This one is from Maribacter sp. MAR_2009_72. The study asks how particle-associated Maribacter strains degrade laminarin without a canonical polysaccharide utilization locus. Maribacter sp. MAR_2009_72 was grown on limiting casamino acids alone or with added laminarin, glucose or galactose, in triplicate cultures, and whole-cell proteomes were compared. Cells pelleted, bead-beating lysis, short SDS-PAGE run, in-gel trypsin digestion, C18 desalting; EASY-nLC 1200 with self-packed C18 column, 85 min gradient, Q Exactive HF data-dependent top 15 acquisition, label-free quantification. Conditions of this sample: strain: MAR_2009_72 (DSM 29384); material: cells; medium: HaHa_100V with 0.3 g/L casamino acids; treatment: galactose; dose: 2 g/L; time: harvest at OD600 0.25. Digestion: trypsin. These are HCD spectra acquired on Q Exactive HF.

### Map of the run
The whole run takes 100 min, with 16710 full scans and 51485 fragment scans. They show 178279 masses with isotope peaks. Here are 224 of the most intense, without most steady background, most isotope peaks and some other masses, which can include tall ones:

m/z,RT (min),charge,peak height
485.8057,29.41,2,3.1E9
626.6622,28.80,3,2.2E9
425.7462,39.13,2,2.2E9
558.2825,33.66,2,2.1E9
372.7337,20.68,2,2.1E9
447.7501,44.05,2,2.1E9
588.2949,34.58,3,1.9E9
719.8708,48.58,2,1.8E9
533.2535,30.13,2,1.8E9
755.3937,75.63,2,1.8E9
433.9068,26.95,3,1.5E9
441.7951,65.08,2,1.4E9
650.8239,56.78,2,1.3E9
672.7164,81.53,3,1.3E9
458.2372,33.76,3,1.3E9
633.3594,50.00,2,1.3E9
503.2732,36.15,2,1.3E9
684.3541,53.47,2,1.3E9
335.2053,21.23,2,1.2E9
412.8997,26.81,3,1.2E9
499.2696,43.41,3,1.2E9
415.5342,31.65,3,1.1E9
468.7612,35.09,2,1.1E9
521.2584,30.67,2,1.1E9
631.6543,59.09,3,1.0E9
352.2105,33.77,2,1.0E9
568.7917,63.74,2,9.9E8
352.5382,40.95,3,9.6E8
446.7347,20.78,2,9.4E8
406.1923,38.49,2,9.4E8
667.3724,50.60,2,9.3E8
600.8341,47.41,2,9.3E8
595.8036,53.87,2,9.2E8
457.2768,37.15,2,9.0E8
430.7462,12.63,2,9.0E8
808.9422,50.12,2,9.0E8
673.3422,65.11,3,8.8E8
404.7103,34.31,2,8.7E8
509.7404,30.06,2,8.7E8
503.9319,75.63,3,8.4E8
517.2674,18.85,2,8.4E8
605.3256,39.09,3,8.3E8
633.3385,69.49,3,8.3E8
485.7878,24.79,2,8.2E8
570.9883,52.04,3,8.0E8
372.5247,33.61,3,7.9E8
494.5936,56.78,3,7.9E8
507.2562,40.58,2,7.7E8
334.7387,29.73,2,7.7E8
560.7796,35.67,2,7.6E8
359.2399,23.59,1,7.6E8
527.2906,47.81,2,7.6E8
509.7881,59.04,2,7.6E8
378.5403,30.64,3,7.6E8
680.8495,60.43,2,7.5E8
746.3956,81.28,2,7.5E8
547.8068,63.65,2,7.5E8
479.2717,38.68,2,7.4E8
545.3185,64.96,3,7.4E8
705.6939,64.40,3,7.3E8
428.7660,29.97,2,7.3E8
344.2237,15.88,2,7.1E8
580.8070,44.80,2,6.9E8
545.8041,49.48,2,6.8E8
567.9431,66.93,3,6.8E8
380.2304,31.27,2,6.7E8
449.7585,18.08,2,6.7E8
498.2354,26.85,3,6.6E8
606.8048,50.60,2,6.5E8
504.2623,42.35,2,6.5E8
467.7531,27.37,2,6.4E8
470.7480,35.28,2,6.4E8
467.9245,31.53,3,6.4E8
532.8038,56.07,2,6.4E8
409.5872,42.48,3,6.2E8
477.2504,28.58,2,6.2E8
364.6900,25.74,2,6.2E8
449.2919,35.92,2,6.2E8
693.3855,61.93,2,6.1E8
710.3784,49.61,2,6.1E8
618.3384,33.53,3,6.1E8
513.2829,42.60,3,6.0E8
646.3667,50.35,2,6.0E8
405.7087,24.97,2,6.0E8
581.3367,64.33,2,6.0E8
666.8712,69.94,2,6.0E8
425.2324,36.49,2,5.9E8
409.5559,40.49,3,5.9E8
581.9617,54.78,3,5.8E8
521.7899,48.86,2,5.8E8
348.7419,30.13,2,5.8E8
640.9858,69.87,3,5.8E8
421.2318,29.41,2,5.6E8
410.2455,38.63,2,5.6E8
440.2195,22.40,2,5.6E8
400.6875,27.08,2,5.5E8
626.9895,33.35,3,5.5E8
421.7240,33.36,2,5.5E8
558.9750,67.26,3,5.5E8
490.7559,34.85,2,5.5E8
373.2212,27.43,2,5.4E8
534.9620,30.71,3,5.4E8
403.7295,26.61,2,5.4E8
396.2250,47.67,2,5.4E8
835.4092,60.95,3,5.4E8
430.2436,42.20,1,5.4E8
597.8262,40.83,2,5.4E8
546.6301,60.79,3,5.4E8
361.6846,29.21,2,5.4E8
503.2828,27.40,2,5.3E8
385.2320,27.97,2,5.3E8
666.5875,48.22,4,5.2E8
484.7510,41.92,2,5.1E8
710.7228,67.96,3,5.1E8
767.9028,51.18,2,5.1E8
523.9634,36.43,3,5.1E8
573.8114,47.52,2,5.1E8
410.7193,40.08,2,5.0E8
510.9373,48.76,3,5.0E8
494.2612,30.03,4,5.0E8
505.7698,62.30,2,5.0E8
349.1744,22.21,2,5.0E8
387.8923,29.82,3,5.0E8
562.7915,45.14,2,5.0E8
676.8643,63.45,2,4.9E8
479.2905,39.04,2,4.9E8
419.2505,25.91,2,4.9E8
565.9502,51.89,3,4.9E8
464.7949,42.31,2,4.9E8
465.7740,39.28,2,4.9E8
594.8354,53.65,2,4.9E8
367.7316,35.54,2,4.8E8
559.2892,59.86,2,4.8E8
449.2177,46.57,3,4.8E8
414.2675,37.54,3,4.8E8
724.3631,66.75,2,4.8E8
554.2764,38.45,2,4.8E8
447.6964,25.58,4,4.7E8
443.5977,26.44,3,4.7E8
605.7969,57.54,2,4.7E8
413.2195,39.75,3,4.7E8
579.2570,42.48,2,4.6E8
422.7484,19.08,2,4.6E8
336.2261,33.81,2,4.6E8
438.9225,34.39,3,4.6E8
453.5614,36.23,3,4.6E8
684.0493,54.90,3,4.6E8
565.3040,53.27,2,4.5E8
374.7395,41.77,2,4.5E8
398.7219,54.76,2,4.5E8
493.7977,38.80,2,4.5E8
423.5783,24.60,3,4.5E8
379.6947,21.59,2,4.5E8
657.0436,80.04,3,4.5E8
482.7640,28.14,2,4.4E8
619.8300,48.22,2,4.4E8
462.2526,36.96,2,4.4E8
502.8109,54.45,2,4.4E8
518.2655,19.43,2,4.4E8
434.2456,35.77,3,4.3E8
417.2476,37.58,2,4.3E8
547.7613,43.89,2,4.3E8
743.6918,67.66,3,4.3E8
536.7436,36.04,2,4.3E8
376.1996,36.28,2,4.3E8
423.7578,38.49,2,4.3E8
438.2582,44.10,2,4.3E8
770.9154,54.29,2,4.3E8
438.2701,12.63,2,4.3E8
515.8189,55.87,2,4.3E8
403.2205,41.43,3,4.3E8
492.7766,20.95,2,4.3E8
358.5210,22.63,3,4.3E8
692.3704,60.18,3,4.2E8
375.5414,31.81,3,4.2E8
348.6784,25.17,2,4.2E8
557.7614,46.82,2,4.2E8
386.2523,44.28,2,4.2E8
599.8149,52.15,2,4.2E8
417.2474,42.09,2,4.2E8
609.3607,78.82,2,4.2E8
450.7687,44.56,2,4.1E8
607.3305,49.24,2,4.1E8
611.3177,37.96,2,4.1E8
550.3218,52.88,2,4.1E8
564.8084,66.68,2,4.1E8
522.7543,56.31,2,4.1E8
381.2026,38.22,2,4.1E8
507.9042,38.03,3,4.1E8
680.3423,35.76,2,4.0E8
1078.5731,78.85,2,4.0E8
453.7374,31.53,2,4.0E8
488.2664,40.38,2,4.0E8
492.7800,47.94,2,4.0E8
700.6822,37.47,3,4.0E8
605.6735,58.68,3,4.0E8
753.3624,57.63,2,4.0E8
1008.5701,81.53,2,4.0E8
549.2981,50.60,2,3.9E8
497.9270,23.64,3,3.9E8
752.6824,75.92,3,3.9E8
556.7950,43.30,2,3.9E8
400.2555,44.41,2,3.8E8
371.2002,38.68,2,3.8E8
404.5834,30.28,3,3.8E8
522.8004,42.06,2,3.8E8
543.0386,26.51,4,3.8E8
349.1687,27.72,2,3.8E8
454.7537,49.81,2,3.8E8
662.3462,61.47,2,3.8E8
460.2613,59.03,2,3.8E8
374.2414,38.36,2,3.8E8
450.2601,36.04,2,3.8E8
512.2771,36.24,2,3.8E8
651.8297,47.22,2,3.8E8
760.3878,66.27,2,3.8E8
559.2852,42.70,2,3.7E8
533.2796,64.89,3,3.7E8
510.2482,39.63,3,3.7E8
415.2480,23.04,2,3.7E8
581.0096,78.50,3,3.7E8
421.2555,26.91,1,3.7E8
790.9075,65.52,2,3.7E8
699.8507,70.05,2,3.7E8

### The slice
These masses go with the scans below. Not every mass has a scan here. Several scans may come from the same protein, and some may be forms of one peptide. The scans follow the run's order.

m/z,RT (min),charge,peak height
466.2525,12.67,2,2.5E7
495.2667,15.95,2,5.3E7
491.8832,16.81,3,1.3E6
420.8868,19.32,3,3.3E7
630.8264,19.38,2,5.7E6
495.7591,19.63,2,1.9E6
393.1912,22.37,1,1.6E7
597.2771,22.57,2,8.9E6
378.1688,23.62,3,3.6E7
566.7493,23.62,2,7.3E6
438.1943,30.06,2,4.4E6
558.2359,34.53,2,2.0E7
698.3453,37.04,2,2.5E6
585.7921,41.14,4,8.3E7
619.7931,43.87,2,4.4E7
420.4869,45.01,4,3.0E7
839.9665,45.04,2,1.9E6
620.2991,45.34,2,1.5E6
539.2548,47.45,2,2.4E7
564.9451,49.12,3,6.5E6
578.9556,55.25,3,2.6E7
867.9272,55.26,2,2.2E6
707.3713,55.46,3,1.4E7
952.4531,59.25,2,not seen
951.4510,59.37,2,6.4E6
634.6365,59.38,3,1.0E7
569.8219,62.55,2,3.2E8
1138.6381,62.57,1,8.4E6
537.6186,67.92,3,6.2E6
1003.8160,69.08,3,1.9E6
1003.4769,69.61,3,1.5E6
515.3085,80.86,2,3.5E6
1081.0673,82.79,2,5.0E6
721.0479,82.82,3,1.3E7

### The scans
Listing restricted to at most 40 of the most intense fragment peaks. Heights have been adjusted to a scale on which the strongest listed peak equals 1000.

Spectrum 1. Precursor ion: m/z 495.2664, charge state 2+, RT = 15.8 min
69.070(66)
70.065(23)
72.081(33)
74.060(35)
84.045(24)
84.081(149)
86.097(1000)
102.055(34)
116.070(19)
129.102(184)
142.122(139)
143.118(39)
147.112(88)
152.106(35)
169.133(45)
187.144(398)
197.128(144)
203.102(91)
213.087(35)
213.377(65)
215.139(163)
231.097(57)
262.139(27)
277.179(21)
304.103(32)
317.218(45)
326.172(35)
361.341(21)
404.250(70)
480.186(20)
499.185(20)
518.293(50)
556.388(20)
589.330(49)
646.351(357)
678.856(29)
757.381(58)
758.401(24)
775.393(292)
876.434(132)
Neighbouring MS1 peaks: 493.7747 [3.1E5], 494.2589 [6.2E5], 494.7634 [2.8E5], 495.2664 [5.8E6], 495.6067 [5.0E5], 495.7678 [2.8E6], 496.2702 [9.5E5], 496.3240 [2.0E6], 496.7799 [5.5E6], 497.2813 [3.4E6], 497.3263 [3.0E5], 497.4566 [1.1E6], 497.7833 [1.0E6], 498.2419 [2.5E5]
Candidate: ITEGANSGIK
Estimated confidence: likely, 70%
Runners-up: LTEGANSGIK (long shot, 25%)
Protein: 3-keto-alpha-glucoside-1,2-lyase/3-keto-2-hydroxy-glucal hydratase domain-containing protein (CJ263_01745, A0A223V1Z5, Maribacter cobaltidurans)
Peak labels (best match): 147.112 -> y1 | 317.218 -> y3 | 404.250 -> y4 | 518.293 -> y5 | 589.330 -> y6 | 646.351 -> y7 | 775.393 -> y8 | 876.434 -> y9 | 215.139 -> b2 | 129.102 -> y1-H2O | 757.381 -> y8-H2O | 197.128 -> b2-H2O | 326.172 -> b3-H2O | 187.144 -> a2 | 203.102 -> TE-CO internal | 213.087 -> TE-H2O internal | 231.097 -> TE internal | 74.060 -> immonium T | 84.045 -> immonium E-H2O | 84.081 -> immonium K-NH3 | 86.097 -> immonium L/I | 102.055 -> immonium E

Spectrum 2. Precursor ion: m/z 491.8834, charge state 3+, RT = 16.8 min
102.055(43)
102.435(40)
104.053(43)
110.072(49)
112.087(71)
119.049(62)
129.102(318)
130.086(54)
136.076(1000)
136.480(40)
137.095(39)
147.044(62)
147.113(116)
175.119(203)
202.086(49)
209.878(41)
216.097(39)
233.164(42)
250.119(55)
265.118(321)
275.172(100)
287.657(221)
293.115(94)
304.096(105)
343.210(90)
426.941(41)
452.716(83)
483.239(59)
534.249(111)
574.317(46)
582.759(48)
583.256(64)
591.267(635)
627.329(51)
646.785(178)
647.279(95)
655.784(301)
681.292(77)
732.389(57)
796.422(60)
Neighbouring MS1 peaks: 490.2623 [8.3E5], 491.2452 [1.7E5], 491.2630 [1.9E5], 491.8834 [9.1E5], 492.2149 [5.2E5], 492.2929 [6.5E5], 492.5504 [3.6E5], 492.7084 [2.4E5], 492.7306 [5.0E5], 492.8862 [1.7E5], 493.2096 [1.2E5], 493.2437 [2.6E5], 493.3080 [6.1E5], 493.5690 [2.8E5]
Candidate: YENYNTDERNR
Estimated confidence: near certain, 99%
Peak labels: 175.119 -> y1 | 287.657 -> y4(2+) | 452.716 -> y7(2+) | 534.249 -> y8(2+) | 591.267 -> y9(2+) | 655.784 -> y10(2+) | 293.115 -> b2 | 582.759 -> y9-NH3(2+) | 646.785 -> y10-H2O(2+) | 647.279 -> y10-NH3(2+) | 265.118 -> a2 | 216.097 -> NT internal | 102.055 -> immonium E | 112.087 -> immonium R-NH3 | 136.076 -> immonium Y | 583.256 -> y9-NH3(2+) 13C

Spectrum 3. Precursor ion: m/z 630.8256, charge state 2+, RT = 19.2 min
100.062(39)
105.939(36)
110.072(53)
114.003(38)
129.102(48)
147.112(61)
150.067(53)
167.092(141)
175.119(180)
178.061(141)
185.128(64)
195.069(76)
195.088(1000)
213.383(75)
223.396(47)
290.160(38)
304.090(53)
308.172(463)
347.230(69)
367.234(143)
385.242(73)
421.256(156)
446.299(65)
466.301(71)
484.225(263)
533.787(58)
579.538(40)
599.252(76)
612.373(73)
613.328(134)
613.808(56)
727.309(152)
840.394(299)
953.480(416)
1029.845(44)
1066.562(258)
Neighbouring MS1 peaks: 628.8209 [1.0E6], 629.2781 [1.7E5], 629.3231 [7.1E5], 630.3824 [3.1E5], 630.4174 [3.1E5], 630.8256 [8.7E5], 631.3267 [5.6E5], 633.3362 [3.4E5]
Candidate: GHILLQDHGDR
Estimated confidence: near certain, 99%
Protein: 3-keto-alpha-glucoside-1,2-lyase/3-keto-2-hydroxy-glucal hydratase domain-containing protein (CJ263_01745, A0A223V1Z5, Maribacter cobaltidurans)
Peak labels: 175.119 -> y1 | 484.225 -> y4 | 599.252 -> y5 | 727.309 -> y6 | 840.394 -> y7 | 953.480 -> y8 | 1066.562 -> y9 | 533.787 -> y9(2+) | 195.088 -> b2 | 308.172 -> b3 | 421.256 -> b4 | 290.160 -> b3-H2O | 167.092 -> a2 | 110.072 -> immonium H

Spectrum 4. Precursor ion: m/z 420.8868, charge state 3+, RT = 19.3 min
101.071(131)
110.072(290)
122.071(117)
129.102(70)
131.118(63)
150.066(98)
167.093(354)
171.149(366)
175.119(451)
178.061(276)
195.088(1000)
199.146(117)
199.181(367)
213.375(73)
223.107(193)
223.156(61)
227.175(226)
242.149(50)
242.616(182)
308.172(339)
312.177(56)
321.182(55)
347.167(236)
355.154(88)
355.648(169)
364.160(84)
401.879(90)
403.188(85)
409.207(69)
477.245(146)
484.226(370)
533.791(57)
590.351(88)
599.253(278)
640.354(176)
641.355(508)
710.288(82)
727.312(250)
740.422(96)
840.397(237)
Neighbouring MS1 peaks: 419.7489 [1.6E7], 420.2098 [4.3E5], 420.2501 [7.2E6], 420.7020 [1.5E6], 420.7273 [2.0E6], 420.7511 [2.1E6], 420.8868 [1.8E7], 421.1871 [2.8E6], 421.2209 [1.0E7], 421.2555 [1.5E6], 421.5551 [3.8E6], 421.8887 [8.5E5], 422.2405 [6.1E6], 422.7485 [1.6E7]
Same neutral mass as scan 3, at another charge and at about the same time. The peaks in common include that scan's b2, b3, y1, y4, y5, y6, y7 and y9(2+).
Candidate: GHILLQDHGDR
Estimated confidence: near certain, 99%
Protein: 3-keto-alpha-glucoside-1,2-lyase/3-keto-2-hydroxy-glucal hydratase domain-containing protein (CJ263_01745, A0A223V1Z5, Maribacter cobaltidurans)
Peak labels: 175.119 -> y1 | 347.167 -> y3 | 484.226 -> y4 | 242.616 -> y4(2+) | 599.253 -> y5 | 727.312 -> y6 | 364.160 -> y6(2+) | 840.397 -> y7 | 477.245 -> y8(2+) | 533.791 -> y9(2+) | 401.879 -> y10(3+) | 195.088 -> b2 | 308.172 -> b3 | 710.288 -> y6-NH3 | 355.154 -> y6-H2O(2+) | 355.648 -> y6-NH3(2+) | 167.093 -> a2 | 199.181 -> IL-CO internal | 227.175 -> IL internal | 242.149 -> LQ internal | 101.071 -> immonium Q | 110.072 -> immonium H

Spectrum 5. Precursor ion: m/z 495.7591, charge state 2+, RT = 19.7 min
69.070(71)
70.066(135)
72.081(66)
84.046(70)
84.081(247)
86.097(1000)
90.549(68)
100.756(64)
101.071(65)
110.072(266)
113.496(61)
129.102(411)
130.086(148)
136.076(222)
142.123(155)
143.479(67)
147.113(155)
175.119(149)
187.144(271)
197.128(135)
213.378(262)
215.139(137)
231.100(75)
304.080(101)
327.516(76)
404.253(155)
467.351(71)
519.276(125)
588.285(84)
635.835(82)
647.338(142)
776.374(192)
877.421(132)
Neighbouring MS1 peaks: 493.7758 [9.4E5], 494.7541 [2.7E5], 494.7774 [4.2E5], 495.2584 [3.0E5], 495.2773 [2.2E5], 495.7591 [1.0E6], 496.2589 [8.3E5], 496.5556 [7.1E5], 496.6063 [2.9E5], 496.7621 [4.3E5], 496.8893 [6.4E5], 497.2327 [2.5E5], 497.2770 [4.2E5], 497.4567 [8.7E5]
Candidate: ITEGAN(+0.98)SGIK
Estimated confidence: very likely, 85%
Runners-up: LTEGAN(+0.98)SGIK (long shot, 15%)
Protein: 3-keto-alpha-glucoside-1,2-lyase/3-keto-2-hydroxy-glucal hydratase domain-containing protein (CJ263_01745, A0A223V1Z5, Maribacter cobaltidurans)
Peak labels (best match): 147.113 -> y1 | 404.253 -> y4 | 519.276 -> y5 | 647.338 -> y7 | 776.374 -> y8 | 877.421 -> y9 | 215.139 -> b2 | 129.102 -> y1-H2O | 130.086 -> y1-NH3 | 197.128 -> b2-H2O | 187.144 -> a2 | 231.100 -> TE internal | 84.046 -> immonium E-H2O | 84.081 -> immonium K-NH3 | 86.097 -> immonium L/I

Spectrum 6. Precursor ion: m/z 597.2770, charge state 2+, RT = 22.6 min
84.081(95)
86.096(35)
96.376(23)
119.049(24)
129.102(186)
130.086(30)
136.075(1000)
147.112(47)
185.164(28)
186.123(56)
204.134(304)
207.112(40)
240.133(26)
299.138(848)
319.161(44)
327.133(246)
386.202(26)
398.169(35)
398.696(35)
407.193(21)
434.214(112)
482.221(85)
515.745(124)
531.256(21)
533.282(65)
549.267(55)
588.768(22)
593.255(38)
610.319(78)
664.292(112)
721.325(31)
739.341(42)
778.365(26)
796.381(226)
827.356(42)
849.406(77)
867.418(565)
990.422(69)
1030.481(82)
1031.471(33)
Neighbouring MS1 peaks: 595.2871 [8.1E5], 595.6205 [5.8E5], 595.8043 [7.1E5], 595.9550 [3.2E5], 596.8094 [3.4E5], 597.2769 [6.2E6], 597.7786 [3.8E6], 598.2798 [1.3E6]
Candidate: no peptide assigned

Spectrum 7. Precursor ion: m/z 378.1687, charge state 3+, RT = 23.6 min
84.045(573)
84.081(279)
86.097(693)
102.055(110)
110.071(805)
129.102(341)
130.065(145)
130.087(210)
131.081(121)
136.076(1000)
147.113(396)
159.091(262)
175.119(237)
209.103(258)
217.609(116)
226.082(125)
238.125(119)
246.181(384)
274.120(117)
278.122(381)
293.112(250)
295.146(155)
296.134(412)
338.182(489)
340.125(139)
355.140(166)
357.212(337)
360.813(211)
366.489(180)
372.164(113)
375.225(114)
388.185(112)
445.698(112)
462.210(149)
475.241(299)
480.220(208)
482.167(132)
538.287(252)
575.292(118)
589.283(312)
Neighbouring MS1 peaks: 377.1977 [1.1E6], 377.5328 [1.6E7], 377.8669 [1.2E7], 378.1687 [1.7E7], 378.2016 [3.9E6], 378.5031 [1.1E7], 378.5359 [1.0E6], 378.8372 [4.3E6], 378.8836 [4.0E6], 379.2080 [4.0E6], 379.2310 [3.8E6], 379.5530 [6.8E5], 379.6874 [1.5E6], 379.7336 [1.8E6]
Candidate: QNDWNHYR
Estimated confidence: near certain, 99%
Protein: 3-keto-alpha-glucoside-1,2-lyase/3-keto-2-hydroxy-glucal hydratase domain-containing protein (CJ263_01745, A0A223V1Z5, Maribacter cobaltidurans)
Peak labels: 175.119 -> y1 | 338.182 -> y2 | 475.241 -> y3 | 238.125 -> y3(2+) | 589.283 -> y4 | 295.146 -> y4(2+) | 388.185 -> y5(2+) | 445.698 -> y6(2+) | 226.082 -> b2-NH3 | 340.125 -> b3-H2O | 372.164 -> precursor-H2O(3+) | 84.045 -> immonium Q-NH3 | 110.071 -> immonium H | 136.076 -> immonium Y | 159.091 -> immonium W
Likely also present: SAHPSLYEVK [z=3] - 147.113 -> y1 | 246.181 -> y2 | 296.134 -> b3 | 375.225 -> y3 | 480.220 -> b5 | 538.287 -> y4

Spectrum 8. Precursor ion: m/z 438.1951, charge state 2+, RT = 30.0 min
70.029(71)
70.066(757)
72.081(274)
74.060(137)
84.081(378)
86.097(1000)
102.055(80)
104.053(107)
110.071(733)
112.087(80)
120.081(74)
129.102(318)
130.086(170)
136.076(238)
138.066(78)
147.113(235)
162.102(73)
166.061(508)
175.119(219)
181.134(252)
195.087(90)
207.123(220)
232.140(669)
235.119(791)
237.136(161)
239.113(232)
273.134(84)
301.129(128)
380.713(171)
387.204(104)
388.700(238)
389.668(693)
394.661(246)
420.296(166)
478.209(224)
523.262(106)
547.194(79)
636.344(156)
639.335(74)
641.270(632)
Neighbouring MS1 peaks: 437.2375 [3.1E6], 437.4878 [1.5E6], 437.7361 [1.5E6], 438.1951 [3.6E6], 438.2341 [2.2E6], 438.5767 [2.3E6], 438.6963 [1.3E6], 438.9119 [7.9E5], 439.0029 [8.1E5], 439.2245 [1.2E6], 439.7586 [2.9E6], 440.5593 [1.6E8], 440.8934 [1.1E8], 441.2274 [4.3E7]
Candidate: PHYMDGR
Estimated confidence: near certain, 98%
Protein: 3-keto-alpha-glucoside-1,2-lyase/3-keto-2-hydroxy-glucal hydratase domain-containing protein (CJ263_01745, A0A223V1Z5, Maribacter cobaltidurans)
Peak labels: 175.119 -> y1 | 232.140 -> y2 | 478.209 -> y4 | 641.270 -> y5 | 389.668 -> y6(2+) | 235.119 -> b2 | 207.123 -> a2 | 273.134 -> HY-CO internal | 301.129 -> HY internal | 547.194 -> HYMD internal | 70.066 -> immonium P | 104.053 -> immonium M | 110.071 -> immonium H | 112.087 -> immonium R-NH3 | 136.076 -> immonium Y

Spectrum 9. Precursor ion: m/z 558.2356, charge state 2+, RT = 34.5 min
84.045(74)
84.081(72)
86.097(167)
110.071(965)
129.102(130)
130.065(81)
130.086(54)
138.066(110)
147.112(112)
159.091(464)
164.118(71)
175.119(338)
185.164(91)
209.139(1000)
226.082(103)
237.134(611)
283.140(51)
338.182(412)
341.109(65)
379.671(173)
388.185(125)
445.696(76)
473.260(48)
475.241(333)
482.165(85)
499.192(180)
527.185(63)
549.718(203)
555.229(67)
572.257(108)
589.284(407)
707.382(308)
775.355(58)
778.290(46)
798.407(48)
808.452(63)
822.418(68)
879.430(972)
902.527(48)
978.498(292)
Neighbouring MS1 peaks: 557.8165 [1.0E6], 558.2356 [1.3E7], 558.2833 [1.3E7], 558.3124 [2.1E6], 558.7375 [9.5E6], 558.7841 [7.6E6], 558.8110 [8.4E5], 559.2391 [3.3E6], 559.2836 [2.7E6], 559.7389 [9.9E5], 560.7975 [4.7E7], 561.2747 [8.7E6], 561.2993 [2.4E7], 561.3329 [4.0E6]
Compared with scan 7, the neutral mass is about 17.03 Da lighter. Recurring here: scan 7's y1, y2, y3, y4, y5(2+) and y6(2+).
Candidate: (-17.03)-QNDWNHYR
Estimated confidence: near certain, 99%
Protein: 3-keto-alpha-glucoside-1,2-lyase/3-keto-2-hydroxy-glucal hydratase domain-containing protein (CJ263_01745, A0A223V1Z5, Maribacter cobaltidurans)
Peak labels: 175.119 -> y1 | 338.182 -> y2 | 475.241 -> y3 | 589.284 -> y4 | 775.355 -> y5 | 388.185 -> y5(2+) | 445.696 -> y6(2+) | 226.082 -> b2 | 341.109 -> b3 | 527.185 -> b4 | 778.290 -> b6 | 572.257 -> y4-NH3 | 379.671 -> y5-NH3(2+) | 84.045 -> a1 | 499.192 -> a4 | 549.718 -> precursor-NH3(2+) | 110.071 -> immonium H | 159.091 -> immonium W

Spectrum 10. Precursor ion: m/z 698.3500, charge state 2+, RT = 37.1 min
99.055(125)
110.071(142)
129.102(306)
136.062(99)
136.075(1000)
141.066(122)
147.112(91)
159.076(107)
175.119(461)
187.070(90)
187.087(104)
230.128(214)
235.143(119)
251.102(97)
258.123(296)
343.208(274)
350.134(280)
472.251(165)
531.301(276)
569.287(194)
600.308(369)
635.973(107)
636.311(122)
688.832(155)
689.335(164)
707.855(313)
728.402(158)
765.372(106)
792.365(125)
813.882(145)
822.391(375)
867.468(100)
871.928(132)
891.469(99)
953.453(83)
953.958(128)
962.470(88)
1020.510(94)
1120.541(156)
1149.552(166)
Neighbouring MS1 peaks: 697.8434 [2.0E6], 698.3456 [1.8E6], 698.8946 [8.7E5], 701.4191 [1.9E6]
Candidate: AWSAGIYDEARR isolated at M+1
Estimated confidence: likely, 65%
Protein: 3-keto-alpha-glucoside-1,2-lyase/3-keto-2-hydroxy-glucal hydratase domain-containing protein (CJ263_01745, A0A223V1Z5, Maribacter cobaltidurans), if the peptide is right
Peak labels: 175.119 -> y1 | 531.301 -> y4 | 569.287 -> y10(2+) | 258.123 -> b2 | 792.365 -> y6-NH3 | 962.470 -> y8-NH3 | 1120.541 -> y10-NH3 | 230.128 -> a2 | 688.832 -> precursor-H2O(2+) | 689.335 -> precursor-NH3(2+) | 141.066 -> SA-H2O internal | 159.076 -> SA internal | 136.075 -> immonium Y

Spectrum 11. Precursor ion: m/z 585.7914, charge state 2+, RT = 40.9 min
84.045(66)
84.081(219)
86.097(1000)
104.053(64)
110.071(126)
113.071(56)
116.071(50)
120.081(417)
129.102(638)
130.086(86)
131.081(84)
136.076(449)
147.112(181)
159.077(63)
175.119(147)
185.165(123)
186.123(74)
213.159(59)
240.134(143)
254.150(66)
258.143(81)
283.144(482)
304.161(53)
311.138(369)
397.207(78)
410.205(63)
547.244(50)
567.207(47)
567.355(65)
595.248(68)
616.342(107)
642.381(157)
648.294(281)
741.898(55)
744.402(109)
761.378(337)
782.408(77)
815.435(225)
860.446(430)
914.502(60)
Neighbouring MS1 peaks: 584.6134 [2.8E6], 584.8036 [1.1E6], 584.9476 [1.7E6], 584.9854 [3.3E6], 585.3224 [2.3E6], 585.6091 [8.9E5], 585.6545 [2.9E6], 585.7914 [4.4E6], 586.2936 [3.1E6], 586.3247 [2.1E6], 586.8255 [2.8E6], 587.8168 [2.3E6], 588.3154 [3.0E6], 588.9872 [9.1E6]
Candidate: FYVITNEER
Estimated confidence: near certain, 99%
Protein: Thiol-disulfide isomerase or thioredoxin (SAMN05192540_2339, A0A1H4PQ50, Maribacter dokdonensis)
Peak labels: 175.119 -> y1 | 304.161 -> y2 | 547.244 -> y4 | 648.294 -> y5 | 761.378 -> y6 | 860.446 -> y7 | 311.138 -> b2 | 410.205 -> b3 | 283.144 -> a2 | 185.165 -> VI-CO internal | 213.159 -> VI internal | 84.045 -> immonium E-H2O | 86.097 -> immonium L/I | 120.081 -> immonium F | 136.076 -> immonium Y

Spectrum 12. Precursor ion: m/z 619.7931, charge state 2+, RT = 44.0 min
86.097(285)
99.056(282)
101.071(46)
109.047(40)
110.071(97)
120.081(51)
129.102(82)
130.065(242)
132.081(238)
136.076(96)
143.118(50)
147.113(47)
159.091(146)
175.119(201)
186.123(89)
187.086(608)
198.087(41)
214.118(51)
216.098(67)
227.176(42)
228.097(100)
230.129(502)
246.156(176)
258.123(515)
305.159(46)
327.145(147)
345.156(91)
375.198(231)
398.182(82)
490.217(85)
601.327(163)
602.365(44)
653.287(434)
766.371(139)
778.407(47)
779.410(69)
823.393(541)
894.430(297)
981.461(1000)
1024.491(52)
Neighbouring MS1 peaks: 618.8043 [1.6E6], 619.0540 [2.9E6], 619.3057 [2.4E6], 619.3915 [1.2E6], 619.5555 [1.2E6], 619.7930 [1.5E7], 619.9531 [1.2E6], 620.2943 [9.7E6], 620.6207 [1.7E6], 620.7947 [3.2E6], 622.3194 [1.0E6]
Candidate: AWSAGIYDEAR
Estimated confidence: near certain, 99%
Protein: 3-keto-alpha-glucoside-1,2-lyase/3-keto-2-hydroxy-glucal hydratase domain-containing protein (CJ263_01745, A0A223V1Z5, Maribacter cobaltidurans)
Peak labels: 175.119 -> y1 | 246.156 -> y2 | 375.198 -> y3 | 653.287 -> y5 | 327.145 -> y5(2+) | 766.371 -> y6 | 823.393 -> y7 | 894.430 -> y8 | 981.461 -> y9 | 258.123 -> b2 | 345.156 -> b3 | 398.182 -> b4-H2O | 230.129 -> a2 | 198.087 -> SAG-H2O internal | 216.098 -> SAG internal | 86.097 -> immonium L/I | 136.076 -> immonium Y | 159.091 -> immonium W

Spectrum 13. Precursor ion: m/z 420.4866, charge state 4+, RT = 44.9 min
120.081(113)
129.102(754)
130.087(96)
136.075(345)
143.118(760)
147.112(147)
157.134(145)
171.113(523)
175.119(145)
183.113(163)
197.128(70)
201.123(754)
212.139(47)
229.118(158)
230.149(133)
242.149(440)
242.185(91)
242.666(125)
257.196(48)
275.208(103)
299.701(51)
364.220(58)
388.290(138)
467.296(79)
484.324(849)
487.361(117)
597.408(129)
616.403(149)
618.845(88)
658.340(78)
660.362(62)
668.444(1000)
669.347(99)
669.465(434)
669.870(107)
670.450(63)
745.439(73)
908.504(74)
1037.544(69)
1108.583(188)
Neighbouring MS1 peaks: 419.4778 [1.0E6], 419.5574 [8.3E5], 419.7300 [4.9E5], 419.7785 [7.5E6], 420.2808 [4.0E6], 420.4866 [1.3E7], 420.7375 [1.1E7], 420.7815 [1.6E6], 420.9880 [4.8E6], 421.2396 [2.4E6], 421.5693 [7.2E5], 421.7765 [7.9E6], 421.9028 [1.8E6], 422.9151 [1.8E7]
Candidate: LDITKAEYEEVLKK
Estimated confidence: near certain, 99%
Peak labels: 147.112 -> y1 | 275.208 -> y2 | 388.290 -> y3 | 487.361 -> y4 | 616.403 -> y5 | 745.439 -> y6 | 908.504 -> y7 | 1037.544 -> y8 | 1108.583 -> y9 | 618.845 -> y10(2+) | 229.118 -> b2 | 129.102 -> y1-H2O | 130.087 -> y1-NH3 | 257.196 -> y2-H2O | 299.701 -> y5-H2O(2+) | 364.220 -> y6-H2O(2+) | 660.362 -> y11-H2O(2+) | 201.123 -> a2 | 136.075 -> immonium Y
Likely also present: AVALPVLR [z=2] - 171.113 -> b2 | 175.119 -> y1 | 242.149 -> b3 | 484.324 -> y4 | 597.408 -> y5 | 668.444 -> y6

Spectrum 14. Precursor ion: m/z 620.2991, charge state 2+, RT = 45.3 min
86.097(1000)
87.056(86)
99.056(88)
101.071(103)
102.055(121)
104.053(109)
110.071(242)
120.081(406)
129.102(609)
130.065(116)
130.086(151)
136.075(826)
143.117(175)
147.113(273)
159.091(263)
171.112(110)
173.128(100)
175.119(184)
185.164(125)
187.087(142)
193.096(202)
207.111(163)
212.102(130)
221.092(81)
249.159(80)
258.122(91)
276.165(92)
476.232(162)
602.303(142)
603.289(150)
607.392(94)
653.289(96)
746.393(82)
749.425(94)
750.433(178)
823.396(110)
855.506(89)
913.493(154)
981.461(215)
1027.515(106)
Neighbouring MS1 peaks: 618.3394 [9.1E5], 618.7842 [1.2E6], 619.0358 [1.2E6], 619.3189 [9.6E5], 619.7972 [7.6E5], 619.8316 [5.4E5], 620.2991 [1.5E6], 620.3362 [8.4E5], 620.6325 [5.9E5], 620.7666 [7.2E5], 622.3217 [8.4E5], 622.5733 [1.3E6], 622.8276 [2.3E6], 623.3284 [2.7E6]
Candidate: AWSAGIYDEAR isolated at M+1
Estimated confidence: toss-up, 45%
Protein: 3-keto-alpha-glucoside-1,2-lyase/3-keto-2-hydroxy-glucal hydratase domain-containing protein (CJ263_01745, A0A223V1Z5, Maribacter cobaltidurans), if the peptide is right
Peak labels: 175.119 -> y1 | 653.289 -> y5 | 823.396 -> y7 | 981.461 -> y9 | 258.122 -> b2 | 86.097 -> immonium L/I | 102.055 -> immonium E | 136.075 -> immonium Y | 159.091 -> immonium W

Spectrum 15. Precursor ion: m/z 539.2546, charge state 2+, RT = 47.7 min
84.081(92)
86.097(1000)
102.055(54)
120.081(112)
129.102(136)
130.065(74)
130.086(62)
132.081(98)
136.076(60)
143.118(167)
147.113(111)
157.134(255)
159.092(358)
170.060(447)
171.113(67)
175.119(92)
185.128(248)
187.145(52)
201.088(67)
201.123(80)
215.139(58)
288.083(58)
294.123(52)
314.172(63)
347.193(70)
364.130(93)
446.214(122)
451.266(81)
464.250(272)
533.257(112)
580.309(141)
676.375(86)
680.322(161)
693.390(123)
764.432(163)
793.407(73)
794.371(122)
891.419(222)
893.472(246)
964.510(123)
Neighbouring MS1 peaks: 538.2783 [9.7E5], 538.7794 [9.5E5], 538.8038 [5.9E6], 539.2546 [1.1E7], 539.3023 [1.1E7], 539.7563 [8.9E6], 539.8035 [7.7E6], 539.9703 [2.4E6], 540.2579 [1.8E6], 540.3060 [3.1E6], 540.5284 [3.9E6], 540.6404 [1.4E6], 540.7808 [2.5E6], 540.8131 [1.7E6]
Candidate: WPNFGEAEK
Estimated confidence: near certain, 99%
Protein: 3-keto-alpha-glucoside-1,2-lyase/3-keto-2-hydroxy-glucal hydratase domain-containing protein (CJ263_01745, A0A223V1Z5, Maribacter cobaltidurans)
Peak labels: 147.113 -> y1 | 347.193 -> y3 | 533.257 -> y5 | 680.322 -> y6 | 794.371 -> y7 | 891.419 -> y8 | 446.214 -> y8(2+) | 129.102 -> y1-H2O | 130.086 -> y1-NH3 | 84.081 -> immonium K-NH3 | 102.055 -> immonium E | 120.081 -> immonium F | 159.092 -> immonium W

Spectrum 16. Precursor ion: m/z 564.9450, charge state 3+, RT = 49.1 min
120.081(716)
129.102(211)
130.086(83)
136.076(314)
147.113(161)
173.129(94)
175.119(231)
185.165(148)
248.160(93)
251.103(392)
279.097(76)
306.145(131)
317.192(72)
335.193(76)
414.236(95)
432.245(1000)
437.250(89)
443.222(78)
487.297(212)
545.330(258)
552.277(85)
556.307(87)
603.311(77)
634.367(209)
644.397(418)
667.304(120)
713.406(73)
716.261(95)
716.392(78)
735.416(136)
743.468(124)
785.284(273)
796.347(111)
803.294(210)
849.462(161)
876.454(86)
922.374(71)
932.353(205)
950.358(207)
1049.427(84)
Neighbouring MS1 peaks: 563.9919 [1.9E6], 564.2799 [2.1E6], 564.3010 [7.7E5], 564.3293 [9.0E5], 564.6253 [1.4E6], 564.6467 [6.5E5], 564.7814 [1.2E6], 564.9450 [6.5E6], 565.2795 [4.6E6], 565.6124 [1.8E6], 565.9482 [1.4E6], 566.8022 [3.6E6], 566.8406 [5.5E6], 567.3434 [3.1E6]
Candidate: SFHDDGGSFVVIPSTK
Estimated confidence: near certain, 99%
Peak labels: 147.113 -> y1 | 248.160 -> y2 | 335.193 -> y3 | 432.245 -> y4 | 545.330 -> y5 | 644.397 -> y6 | 743.468 -> y7 | 716.261 -> b7 | 803.294 -> b8 | 950.358 -> b9 | 1049.427 -> b10 | 129.102 -> y1-H2O | 130.086 -> y1-NH3 | 414.236 -> y4-H2O | 785.284 -> b8-H2O | 932.353 -> b9-H2O | 922.374 -> a9 | 120.081 -> immonium F

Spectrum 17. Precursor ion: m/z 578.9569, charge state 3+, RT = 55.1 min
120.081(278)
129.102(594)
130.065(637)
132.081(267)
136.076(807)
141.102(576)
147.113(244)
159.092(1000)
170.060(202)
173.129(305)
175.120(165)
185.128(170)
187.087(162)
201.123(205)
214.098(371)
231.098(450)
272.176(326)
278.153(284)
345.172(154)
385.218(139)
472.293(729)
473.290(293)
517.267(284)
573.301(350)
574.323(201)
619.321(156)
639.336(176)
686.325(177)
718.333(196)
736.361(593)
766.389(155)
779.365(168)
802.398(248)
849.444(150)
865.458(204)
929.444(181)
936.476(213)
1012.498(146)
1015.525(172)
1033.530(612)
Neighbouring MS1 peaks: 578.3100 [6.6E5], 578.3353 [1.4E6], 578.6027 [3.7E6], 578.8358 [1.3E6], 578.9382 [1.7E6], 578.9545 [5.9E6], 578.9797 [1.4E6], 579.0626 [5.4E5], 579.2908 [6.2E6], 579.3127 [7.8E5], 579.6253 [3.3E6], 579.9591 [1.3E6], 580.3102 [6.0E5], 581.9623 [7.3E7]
Candidate: WWTEVPSIYTSHTK
Estimated confidence: near certain, 99%
Peak labels: 147.113 -> y1 | 385.218 -> y3 | 573.301 -> y5 | 736.361 -> y6 | 849.444 -> y7 | 936.476 -> y8 | 1033.530 -> y9 | 517.267 -> y9(2+) | 129.102 -> y1-H2O | 1015.525 -> y9-H2O | 345.172 -> a2 | 173.129 -> SI-CO internal | 201.123 -> SI internal | 231.098 -> TE internal | 136.076 -> immonium Y | 159.092 -> immonium W

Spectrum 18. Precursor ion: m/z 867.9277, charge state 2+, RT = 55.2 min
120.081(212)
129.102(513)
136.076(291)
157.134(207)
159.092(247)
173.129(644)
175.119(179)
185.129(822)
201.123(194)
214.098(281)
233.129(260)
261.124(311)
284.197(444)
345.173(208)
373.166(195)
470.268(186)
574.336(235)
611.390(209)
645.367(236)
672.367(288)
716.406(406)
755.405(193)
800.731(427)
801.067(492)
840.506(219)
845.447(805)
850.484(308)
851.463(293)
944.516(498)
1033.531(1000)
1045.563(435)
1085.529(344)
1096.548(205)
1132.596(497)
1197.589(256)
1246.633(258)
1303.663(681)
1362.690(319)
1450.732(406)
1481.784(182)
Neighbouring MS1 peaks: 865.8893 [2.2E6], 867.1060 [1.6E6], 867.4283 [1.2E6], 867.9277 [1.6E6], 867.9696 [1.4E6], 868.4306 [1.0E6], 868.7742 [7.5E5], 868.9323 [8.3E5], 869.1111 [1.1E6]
Candidate: WWTEVPSIYTSHTK
Estimated confidence: toss-up, 60%
Peak labels: 1033.531 -> y9 | 1132.596 -> y10 | 1362.690 -> y12 | 373.166 -> b2 | 129.102 -> y1-H2O | 345.173 -> a2 | 136.076 -> immonium Y | 159.092 -> immonium W

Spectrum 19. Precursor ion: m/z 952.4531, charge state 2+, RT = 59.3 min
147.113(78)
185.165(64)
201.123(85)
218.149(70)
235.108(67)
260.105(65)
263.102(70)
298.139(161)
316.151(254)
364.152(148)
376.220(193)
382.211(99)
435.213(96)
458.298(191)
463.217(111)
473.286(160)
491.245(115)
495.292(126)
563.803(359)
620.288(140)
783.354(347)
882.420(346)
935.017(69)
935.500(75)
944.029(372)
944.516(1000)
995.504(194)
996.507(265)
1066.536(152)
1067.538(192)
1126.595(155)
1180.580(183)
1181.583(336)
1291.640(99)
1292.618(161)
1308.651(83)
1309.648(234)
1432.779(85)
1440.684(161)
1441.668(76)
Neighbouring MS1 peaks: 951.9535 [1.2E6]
Candidate: VTDFMQNAIVYEDGTAK isolated at M+2
Estimated confidence: near certain, 98%
Peak labels: 147.113 -> y1 | 218.149 -> y2 | 376.220 -> y4 | 491.245 -> y5 | 620.288 -> y6 | 783.354 -> y7 | 882.420 -> y8 | 995.504 -> y9 | 1066.536 -> y10 | 1180.580 -> y11 | 1308.651 -> y12 | 201.123 -> b2 | 316.151 -> b3 | 463.217 -> b4 | 298.139 -> b3-H2O | 364.152 -> TDF internal | 996.507 -> y9 13C | 1067.538 -> y10 13C | 1181.583 -> y11 13C | 1309.648 -> y12 13C

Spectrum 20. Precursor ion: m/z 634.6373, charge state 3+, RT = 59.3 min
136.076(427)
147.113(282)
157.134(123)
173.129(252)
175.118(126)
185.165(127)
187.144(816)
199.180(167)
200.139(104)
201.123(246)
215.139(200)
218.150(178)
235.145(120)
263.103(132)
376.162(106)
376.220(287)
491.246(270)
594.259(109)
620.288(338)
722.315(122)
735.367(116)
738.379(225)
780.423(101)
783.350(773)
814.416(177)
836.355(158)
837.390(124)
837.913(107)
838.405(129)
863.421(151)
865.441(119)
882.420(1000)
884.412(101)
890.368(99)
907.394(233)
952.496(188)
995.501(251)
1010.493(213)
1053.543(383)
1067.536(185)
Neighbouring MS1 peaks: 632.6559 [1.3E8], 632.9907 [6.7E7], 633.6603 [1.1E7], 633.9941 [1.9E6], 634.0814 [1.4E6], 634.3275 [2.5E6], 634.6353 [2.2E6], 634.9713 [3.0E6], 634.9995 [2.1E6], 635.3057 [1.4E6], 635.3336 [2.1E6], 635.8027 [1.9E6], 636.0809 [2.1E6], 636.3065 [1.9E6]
Candidate: VTDFMQNAIVYEDGTAK
Estimated confidence: near certain, 99%
Peak labels: 147.113 -> y1 | 218.150 -> y2 | 376.220 -> y4 | 491.246 -> y5 | 620.288 -> y6 | 783.350 -> y7 | 882.420 -> y8 | 995.501 -> y9 | 201.123 -> b2 | 594.259 -> b5 | 722.315 -> b6 | 836.355 -> b7 | 907.394 -> b8 | 200.139 -> y2-H2O | 890.368 -> b8-NH3 | 173.129 -> a2 | 263.103 -> DF internal | 136.076 -> immonium Y

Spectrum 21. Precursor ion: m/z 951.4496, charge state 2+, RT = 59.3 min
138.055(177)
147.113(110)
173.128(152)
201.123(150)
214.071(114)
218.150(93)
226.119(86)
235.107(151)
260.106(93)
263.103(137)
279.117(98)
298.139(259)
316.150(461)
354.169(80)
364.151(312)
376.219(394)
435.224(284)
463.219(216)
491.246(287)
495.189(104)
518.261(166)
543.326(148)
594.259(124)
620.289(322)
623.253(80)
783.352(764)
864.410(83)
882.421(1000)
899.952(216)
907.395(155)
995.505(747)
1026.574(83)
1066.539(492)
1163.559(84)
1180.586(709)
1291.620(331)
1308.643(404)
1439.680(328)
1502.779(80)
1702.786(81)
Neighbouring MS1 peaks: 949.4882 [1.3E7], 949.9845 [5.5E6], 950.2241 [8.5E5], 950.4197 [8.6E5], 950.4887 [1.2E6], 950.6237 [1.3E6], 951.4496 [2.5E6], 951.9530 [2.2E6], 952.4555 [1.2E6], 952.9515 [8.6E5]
Same neutral mass as scan 20, at another charge and at about the same time. Recurring here: that scan's y1, y2, y4, y5, y6, y7, y8 and y9.
Candidate: VTDFMQNAIVYEDGTAK
Estimated confidence: near certain, 99%
Peak labels: 147.113 -> y1 | 218.150 -> y2 | 376.219 -> y4 | 491.246 -> y5 | 620.289 -> y6 | 783.352 -> y7 | 882.421 -> y8 | 995.505 -> y9 | 1066.539 -> y10 | 1180.586 -> y11 | 1308.643 -> y12 | 1439.680 -> y13 | 201.123 -> b2 | 316.150 -> b3 | 463.219 -> b4 | 594.259 -> b5 | 907.395 -> b8 | 864.410 -> y8-H2O | 1163.559 -> y11-NH3 | 1291.620 -> y12-NH3 | 298.139 -> b3-H2O | 173.128 -> a2 | 435.224 -> a4 | 235.107 -> DF-CO internal | 260.106 -> MQ internal | 263.103 -> DF internal | 279.117 -> FM internal | 364.151 -> TDF internal | 495.189 -> TDFM internal

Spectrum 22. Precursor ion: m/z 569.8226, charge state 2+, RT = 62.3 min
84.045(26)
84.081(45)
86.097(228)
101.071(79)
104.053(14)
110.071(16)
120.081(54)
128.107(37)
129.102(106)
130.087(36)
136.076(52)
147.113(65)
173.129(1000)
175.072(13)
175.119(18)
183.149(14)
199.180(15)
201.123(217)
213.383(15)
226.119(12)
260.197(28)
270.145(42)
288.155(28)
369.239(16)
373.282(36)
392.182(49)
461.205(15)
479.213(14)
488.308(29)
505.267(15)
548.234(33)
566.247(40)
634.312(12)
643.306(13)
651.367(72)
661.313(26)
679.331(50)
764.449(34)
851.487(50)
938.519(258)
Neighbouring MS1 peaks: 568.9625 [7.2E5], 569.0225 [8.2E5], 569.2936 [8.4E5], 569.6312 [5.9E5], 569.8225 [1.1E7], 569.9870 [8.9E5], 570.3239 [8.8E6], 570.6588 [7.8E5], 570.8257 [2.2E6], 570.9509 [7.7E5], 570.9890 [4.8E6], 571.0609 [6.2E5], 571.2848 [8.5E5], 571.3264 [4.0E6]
Candidate: TVSSLYDLIK
Estimated confidence: near certain, 99%
Protein: 3-keto-alpha-glucoside-1,2-lyase/3-keto-2-hydroxy-glucal hydratase domain-containing protein (CJ263_01745, A0A223V1Z5, Maribacter cobaltidurans)
Peak labels: 147.113 -> y1 | 260.197 -> y2 | 373.282 -> y3 | 488.308 -> y4 | 651.367 -> y5 | 764.449 -> y6 | 851.487 -> y7 | 938.519 -> y8 | 201.123 -> b2 | 288.155 -> b3 | 129.102 -> y1-H2O | 130.087 -> y1-NH3 | 270.145 -> b3-H2O | 173.129 -> a2 | 175.072 -> SS internal | 392.182 -> LYD internal | 479.213 -> SLYD internal | 505.267 -> LYDL internal | 84.081 -> immonium K-NH3 | 86.097 -> immonium L/I | 136.076 -> immonium Y

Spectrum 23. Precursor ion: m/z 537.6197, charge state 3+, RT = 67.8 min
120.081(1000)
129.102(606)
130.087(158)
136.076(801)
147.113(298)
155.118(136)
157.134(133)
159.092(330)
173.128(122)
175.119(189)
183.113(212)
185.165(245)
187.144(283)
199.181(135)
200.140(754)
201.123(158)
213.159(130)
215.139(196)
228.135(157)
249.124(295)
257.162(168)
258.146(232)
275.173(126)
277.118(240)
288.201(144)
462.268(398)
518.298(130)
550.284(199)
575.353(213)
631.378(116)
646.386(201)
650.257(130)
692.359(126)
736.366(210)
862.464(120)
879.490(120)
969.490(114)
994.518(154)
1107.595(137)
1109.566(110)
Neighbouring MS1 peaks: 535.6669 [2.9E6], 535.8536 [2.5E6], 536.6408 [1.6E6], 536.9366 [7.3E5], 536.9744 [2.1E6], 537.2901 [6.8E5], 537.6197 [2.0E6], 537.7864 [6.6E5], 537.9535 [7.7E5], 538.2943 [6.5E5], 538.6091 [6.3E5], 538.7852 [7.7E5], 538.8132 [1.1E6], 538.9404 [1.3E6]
Candidate: NLFELDTFIKDQK
Estimated confidence: near certain, 99%
Peak labels: 147.113 -> y1 | 275.173 -> y2 | 518.298 -> y4 | 631.378 -> y5 | 879.490 -> y7 | 994.518 -> y8 | 1107.595 -> y9 | 692.359 -> y11(2+) | 228.135 -> b2 | 129.102 -> y1-H2O | 130.087 -> y1-NH3 | 257.162 -> y2-H2O | 258.146 -> y2-NH3 | 862.464 -> y7-NH3 | 200.140 -> a2 | 120.081 -> immonium F

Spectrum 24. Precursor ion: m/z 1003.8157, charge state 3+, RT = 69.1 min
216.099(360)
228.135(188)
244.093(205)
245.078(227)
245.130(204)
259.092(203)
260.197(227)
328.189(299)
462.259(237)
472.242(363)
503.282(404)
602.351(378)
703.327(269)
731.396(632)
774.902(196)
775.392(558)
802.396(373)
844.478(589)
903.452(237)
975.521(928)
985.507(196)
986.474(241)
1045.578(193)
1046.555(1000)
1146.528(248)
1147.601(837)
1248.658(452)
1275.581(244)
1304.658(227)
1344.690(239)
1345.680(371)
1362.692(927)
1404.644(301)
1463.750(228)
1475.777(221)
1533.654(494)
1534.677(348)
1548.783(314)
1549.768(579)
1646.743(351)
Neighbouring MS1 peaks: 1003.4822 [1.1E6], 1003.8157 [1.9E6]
Candidate: KDEVSGSVTNEEEEINTTAMLEVDQLK isolated at M+1
Estimated confidence: near certain, 99%
Peak labels: 260.197 -> y2 | 503.282 -> y4 | 602.351 -> y5 | 731.396 -> y6 | 844.478 -> y7 | 975.521 -> y8 | 1046.555 -> y9 | 1147.601 -> y10 | 1248.658 -> y11 | 1362.692 -> y12 | 1475.777 -> y13 | 472.242 -> b4 | 703.327 -> b7 | 802.396 -> b8 | 903.452 -> b9 | 1146.528 -> b11 | 1275.581 -> b12 | 1533.654 -> b14 | 1646.743 -> b15 | 1344.690 -> y12-H2O | 1345.680 -> y12-NH3 | 216.099 -> TN internal | 228.135 -> IN internal | 244.093 -> NE internal | 245.078 -> DE internal | 259.092 -> EE internal

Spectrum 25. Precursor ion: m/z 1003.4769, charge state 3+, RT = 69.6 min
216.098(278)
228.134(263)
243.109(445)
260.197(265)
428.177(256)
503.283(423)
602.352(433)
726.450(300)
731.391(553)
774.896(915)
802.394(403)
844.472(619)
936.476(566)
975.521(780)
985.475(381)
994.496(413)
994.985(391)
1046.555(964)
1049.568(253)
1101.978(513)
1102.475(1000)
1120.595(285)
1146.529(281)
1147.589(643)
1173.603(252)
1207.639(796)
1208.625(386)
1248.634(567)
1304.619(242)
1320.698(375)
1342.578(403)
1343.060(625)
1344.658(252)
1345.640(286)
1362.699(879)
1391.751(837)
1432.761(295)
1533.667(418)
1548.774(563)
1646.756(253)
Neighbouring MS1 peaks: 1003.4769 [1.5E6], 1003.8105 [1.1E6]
Candidate: KDEVSGSVTNEEEEINTTAMLEVDQLK
Estimated confidence: near certain, 99%
Peak labels: 260.197 -> y2 | 503.283 -> y4 | 602.352 -> y5 | 731.391 -> y6 | 844.472 -> y7 | 975.521 -> y8 | 1046.555 -> y9 | 1147.589 -> y10 | 1248.634 -> y11 | 1362.699 -> y12 | 802.394 -> b8 | 1146.529 -> b11 | 1533.667 -> b14 | 1646.756 -> b15 | 216.098 -> TN internal | 228.134 -> IN internal

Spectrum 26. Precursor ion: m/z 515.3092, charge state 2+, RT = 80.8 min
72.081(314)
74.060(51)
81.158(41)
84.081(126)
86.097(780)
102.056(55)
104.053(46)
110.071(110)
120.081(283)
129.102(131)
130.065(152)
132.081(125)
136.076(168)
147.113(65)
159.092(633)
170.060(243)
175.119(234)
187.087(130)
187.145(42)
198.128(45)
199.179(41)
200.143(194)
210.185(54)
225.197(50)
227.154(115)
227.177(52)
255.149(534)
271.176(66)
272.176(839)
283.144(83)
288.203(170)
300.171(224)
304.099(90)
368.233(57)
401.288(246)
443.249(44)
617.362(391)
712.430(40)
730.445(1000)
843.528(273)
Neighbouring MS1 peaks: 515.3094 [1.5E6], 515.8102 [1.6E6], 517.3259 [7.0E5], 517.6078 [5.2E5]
Candidate: WLITDLLR
Estimated confidence: near certain, 99%
Protein: Beta-glucosidase (SAMN05192545_0165, A0ABY0TYY9, Maribacter dokdonensis)
Peak labels: 175.119 -> y1 | 288.203 -> y2 | 401.288 -> y3 | 617.362 -> y5 | 730.445 -> y6 | 843.528 -> y7 | 300.171 -> b2 | 271.176 -> y2-NH3 | 712.430 -> y6-H2O | 272.176 -> a2 | 199.179 -> LI-CO internal | 227.177 -> LI internal | 443.249 -> LITD internal | 74.060 -> immonium T | 86.097 -> immonium L/I | 159.092 -> immonium W

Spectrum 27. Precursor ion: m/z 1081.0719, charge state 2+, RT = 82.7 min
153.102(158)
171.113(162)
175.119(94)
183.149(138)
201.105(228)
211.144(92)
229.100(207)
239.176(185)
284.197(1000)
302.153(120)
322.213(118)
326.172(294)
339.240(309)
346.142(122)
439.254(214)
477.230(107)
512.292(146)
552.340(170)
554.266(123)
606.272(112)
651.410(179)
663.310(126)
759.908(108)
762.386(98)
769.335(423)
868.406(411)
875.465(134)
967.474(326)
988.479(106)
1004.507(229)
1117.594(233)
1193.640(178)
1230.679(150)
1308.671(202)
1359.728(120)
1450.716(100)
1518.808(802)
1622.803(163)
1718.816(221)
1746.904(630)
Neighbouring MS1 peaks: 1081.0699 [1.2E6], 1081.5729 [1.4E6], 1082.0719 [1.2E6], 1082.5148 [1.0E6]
Candidate: IGLMPMPLDILVVYEDNTK
Estimated confidence: near certain, 99%
Peak labels: 477.230 -> y4 | 606.272 -> y5 | 769.335 -> y6 | 868.406 -> y7 | 967.474 -> y8 | 1193.640 -> y10 | 1308.671 -> y11 | 1518.808 -> y13 | 759.908 -> y13(2+) | 1746.904 -> y15 | 171.113 -> b2 | 284.197 -> b3 | 512.292 -> b5 | 153.102 -> b2-H2O | 183.149 -> PL-CO internal | 201.105 -> MP-CO internal | 211.144 -> PL internal | 229.100 -> MP internal | 302.153 -> GLM internal | 326.172 -> PLD internal | 439.254 -> PLDI internal | 552.340 -> PLDIL internal | 554.266 -> PMPLD internal | 651.410 -> PLDILV internal
Likely also present: VDMVDDEELLELVEMEVR [z=2] - 175.119 -> y1 | 346.142 -> b3 | 663.310 -> y5 | 762.386 -> y6 | 875.465 -> y7 | 1004.507 -> y8 | 1117.594 -> y9 | 1230.679 -> y10 | 1359.728 -> y11 | 1718.816 -> y14

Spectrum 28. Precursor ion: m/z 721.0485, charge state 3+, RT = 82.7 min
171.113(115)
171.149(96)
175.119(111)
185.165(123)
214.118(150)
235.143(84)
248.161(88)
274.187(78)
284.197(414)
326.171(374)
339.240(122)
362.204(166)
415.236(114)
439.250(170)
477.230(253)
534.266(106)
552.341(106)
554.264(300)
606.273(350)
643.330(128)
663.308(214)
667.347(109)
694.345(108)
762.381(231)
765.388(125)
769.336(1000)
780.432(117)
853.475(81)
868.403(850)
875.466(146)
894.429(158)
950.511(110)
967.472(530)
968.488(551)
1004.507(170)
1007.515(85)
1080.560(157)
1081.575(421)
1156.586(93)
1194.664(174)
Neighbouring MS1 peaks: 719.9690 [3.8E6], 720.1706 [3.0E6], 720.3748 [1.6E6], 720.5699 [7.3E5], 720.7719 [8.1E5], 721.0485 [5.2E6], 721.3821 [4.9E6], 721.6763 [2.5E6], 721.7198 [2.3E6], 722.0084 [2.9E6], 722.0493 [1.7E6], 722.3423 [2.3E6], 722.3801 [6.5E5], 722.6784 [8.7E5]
The same neutral mass as scan 27, at another charge and at about the same time. The peaks in common include that scan's b2, b3, y4, y5, y6, y7 and y8.
Candidate: IGLMPMPLDILVVYEDNTK
Estimated confidence: near certain, 99%
Peak labels: 248.161 -> y2 | 362.204 -> y3 | 477.230 -> y4 | 606.273 -> y5 | 769.336 -> y6 | 868.403 -> y7 | 967.472 -> y8 | 1080.560 -> y9 | 171.113 -> b2 | 284.197 -> b3 | 415.236 -> b4 | 643.330 -> b6 | 853.475 -> b8 | 968.488 -> b9 | 1081.575 -> b10 | 1194.664 -> b11 | 326.171 -> PLD internal | 552.341 -> PLDIL internal | 554.264 -> PMPLD internal | 667.347 -> PMPLDI internal
Likely also present: VDMVDDEELLELVEMEVR [z=3] - 175.119 -> y1 | 274.187 -> y2 | 663.308 -> y5 | 762.381 -> y6 | 875.466 -> y7 | 1004.507 -> y8

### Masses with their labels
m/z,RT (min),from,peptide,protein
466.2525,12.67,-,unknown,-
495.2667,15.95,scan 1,ITEGANSGIK (I or L uncertain),"3-keto-alpha-glucoside-1,2-lyase/3-keto-2-hydroxy-glucal hydratase domain-containing protein (A0A223V1Z5)"
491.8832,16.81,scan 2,YENYNTDERNR,-
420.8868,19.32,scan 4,GHILLQDHGDR,"3-keto-alpha-glucoside-1,2-lyase/3-keto-2-hydroxy-glucal hydratase domain-containing protein (A0A223V1Z5)"
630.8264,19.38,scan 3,GHILLQDHGDR,"3-keto-alpha-glucoside-1,2-lyase/3-keto-2-hydroxy-glucal hydratase domain-containing protein (A0A223V1Z5)"
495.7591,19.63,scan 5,ITEGAN(+0.98)SGIK,"3-keto-alpha-glucoside-1,2-lyase/3-keto-2-hydroxy-glucal hydratase domain-containing protein (A0A223V1Z5)"
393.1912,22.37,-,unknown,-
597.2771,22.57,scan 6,unknown,-
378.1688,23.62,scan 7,QNDWNHYR,"3-keto-alpha-glucoside-1,2-lyase/3-keto-2-hydroxy-glucal hydratase domain-containing protein (A0A223V1Z5)"
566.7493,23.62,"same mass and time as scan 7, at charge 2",QNDWNHYR,"3-keto-alpha-glucoside-1,2-lyase/3-keto-2-hydroxy-glucal hydratase domain-containing protein (A0A223V1Z5)"
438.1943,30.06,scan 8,PHYMDGR,"3-keto-alpha-glucoside-1,2-lyase/3-keto-2-hydroxy-glucal hydratase domain-containing protein (A0A223V1Z5)"
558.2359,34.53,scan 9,(-17.03)-QNDWNHYR,"3-keto-alpha-glucoside-1,2-lyase/3-keto-2-hydroxy-glucal hydratase domain-containing protein (A0A223V1Z5)"
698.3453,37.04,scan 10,AWSAGIYDEARR isolated at M+1 (uncertain),"3-keto-alpha-glucoside-1,2-lyase/3-keto-2-hydroxy-glucal hydratase domain-containing protein (A0A223V1Z5), if the peptide is right"
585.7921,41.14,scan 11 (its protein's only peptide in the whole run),FYVITNEER,Thiol-disulfide isomerase or thioredoxin (A0A1H4PQ50) (rests on one peptide)
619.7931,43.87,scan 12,AWSAGIYDEAR,"3-keto-alpha-glucoside-1,2-lyase/3-keto-2-hydroxy-glucal hydratase domain-containing protein (A0A223V1Z5)"
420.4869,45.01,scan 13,LDITKAEYEEVLKK,-
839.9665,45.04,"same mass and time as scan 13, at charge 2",LDITKAEYEEVLKK,-
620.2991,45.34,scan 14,AWSAGIYDEAR isolated at M+1 (only a guess),"3-keto-alpha-glucoside-1,2-lyase/3-keto-2-hydroxy-glucal hydratase domain-containing protein (A0A223V1Z5), if the peptide is right"
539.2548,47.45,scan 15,WPNFGEAEK,"3-keto-alpha-glucoside-1,2-lyase/3-keto-2-hydroxy-glucal hydratase domain-containing protein (A0A223V1Z5)"
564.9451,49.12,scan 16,SFHDDGGSFVVIPSTK,-
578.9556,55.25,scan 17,WWTEVPSIYTSHTK,-
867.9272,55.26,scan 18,WWTEVPSIYTSHTK (uncertain),-
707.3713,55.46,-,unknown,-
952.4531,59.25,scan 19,VTDFMQNAIVYEDGTAK isolated at M+2,-
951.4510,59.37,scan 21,VTDFMQNAIVYEDGTAK,-
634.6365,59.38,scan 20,VTDFMQNAIVYEDGTAK,-
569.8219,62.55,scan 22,TVSSLYDLIK,"3-keto-alpha-glucoside-1,2-lyase/3-keto-2-hydroxy-glucal hydratase domain-containing protein (A0A223V1Z5)"
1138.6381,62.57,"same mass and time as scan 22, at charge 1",TVSSLYDLIK,"3-keto-alpha-glucoside-1,2-lyase/3-keto-2-hydroxy-glucal hydratase domain-containing protein (A0A223V1Z5)"
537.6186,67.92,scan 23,NLFELDTFIKDQK,-
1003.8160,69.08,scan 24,KDEVSGSVTNEEEEINTTAMLEVDQLK isolated at M+1,-
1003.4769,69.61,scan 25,KDEVSGSVTNEEEEINTTAMLEVDQLK,-
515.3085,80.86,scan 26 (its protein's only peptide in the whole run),WLITDLLR,Beta-glucosidase (A0ABY0TYY9) (rests on one peptide)
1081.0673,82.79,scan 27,IGLMPMPLDILVVYEDNTK,-
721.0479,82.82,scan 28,IGLMPMPLDILVVYEDNTK,-

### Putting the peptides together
- Scans 1, 3, 4, 5, 7, 8, 9, 12, 15 and 22: 7 peptides of 3-keto-alpha-glucoside-1,2-lyase/3-keto-2-hydroxy-glucal hydratase domain-containing protein (CJ263_01745, A0A223V1Z5, Maribacter cobaltidurans). These scans cover residues 105-111, 125-135, 154-161, 312-321, 361-370 and 426-445 of its 459 residues. Scans 10 and 14 may belong here too.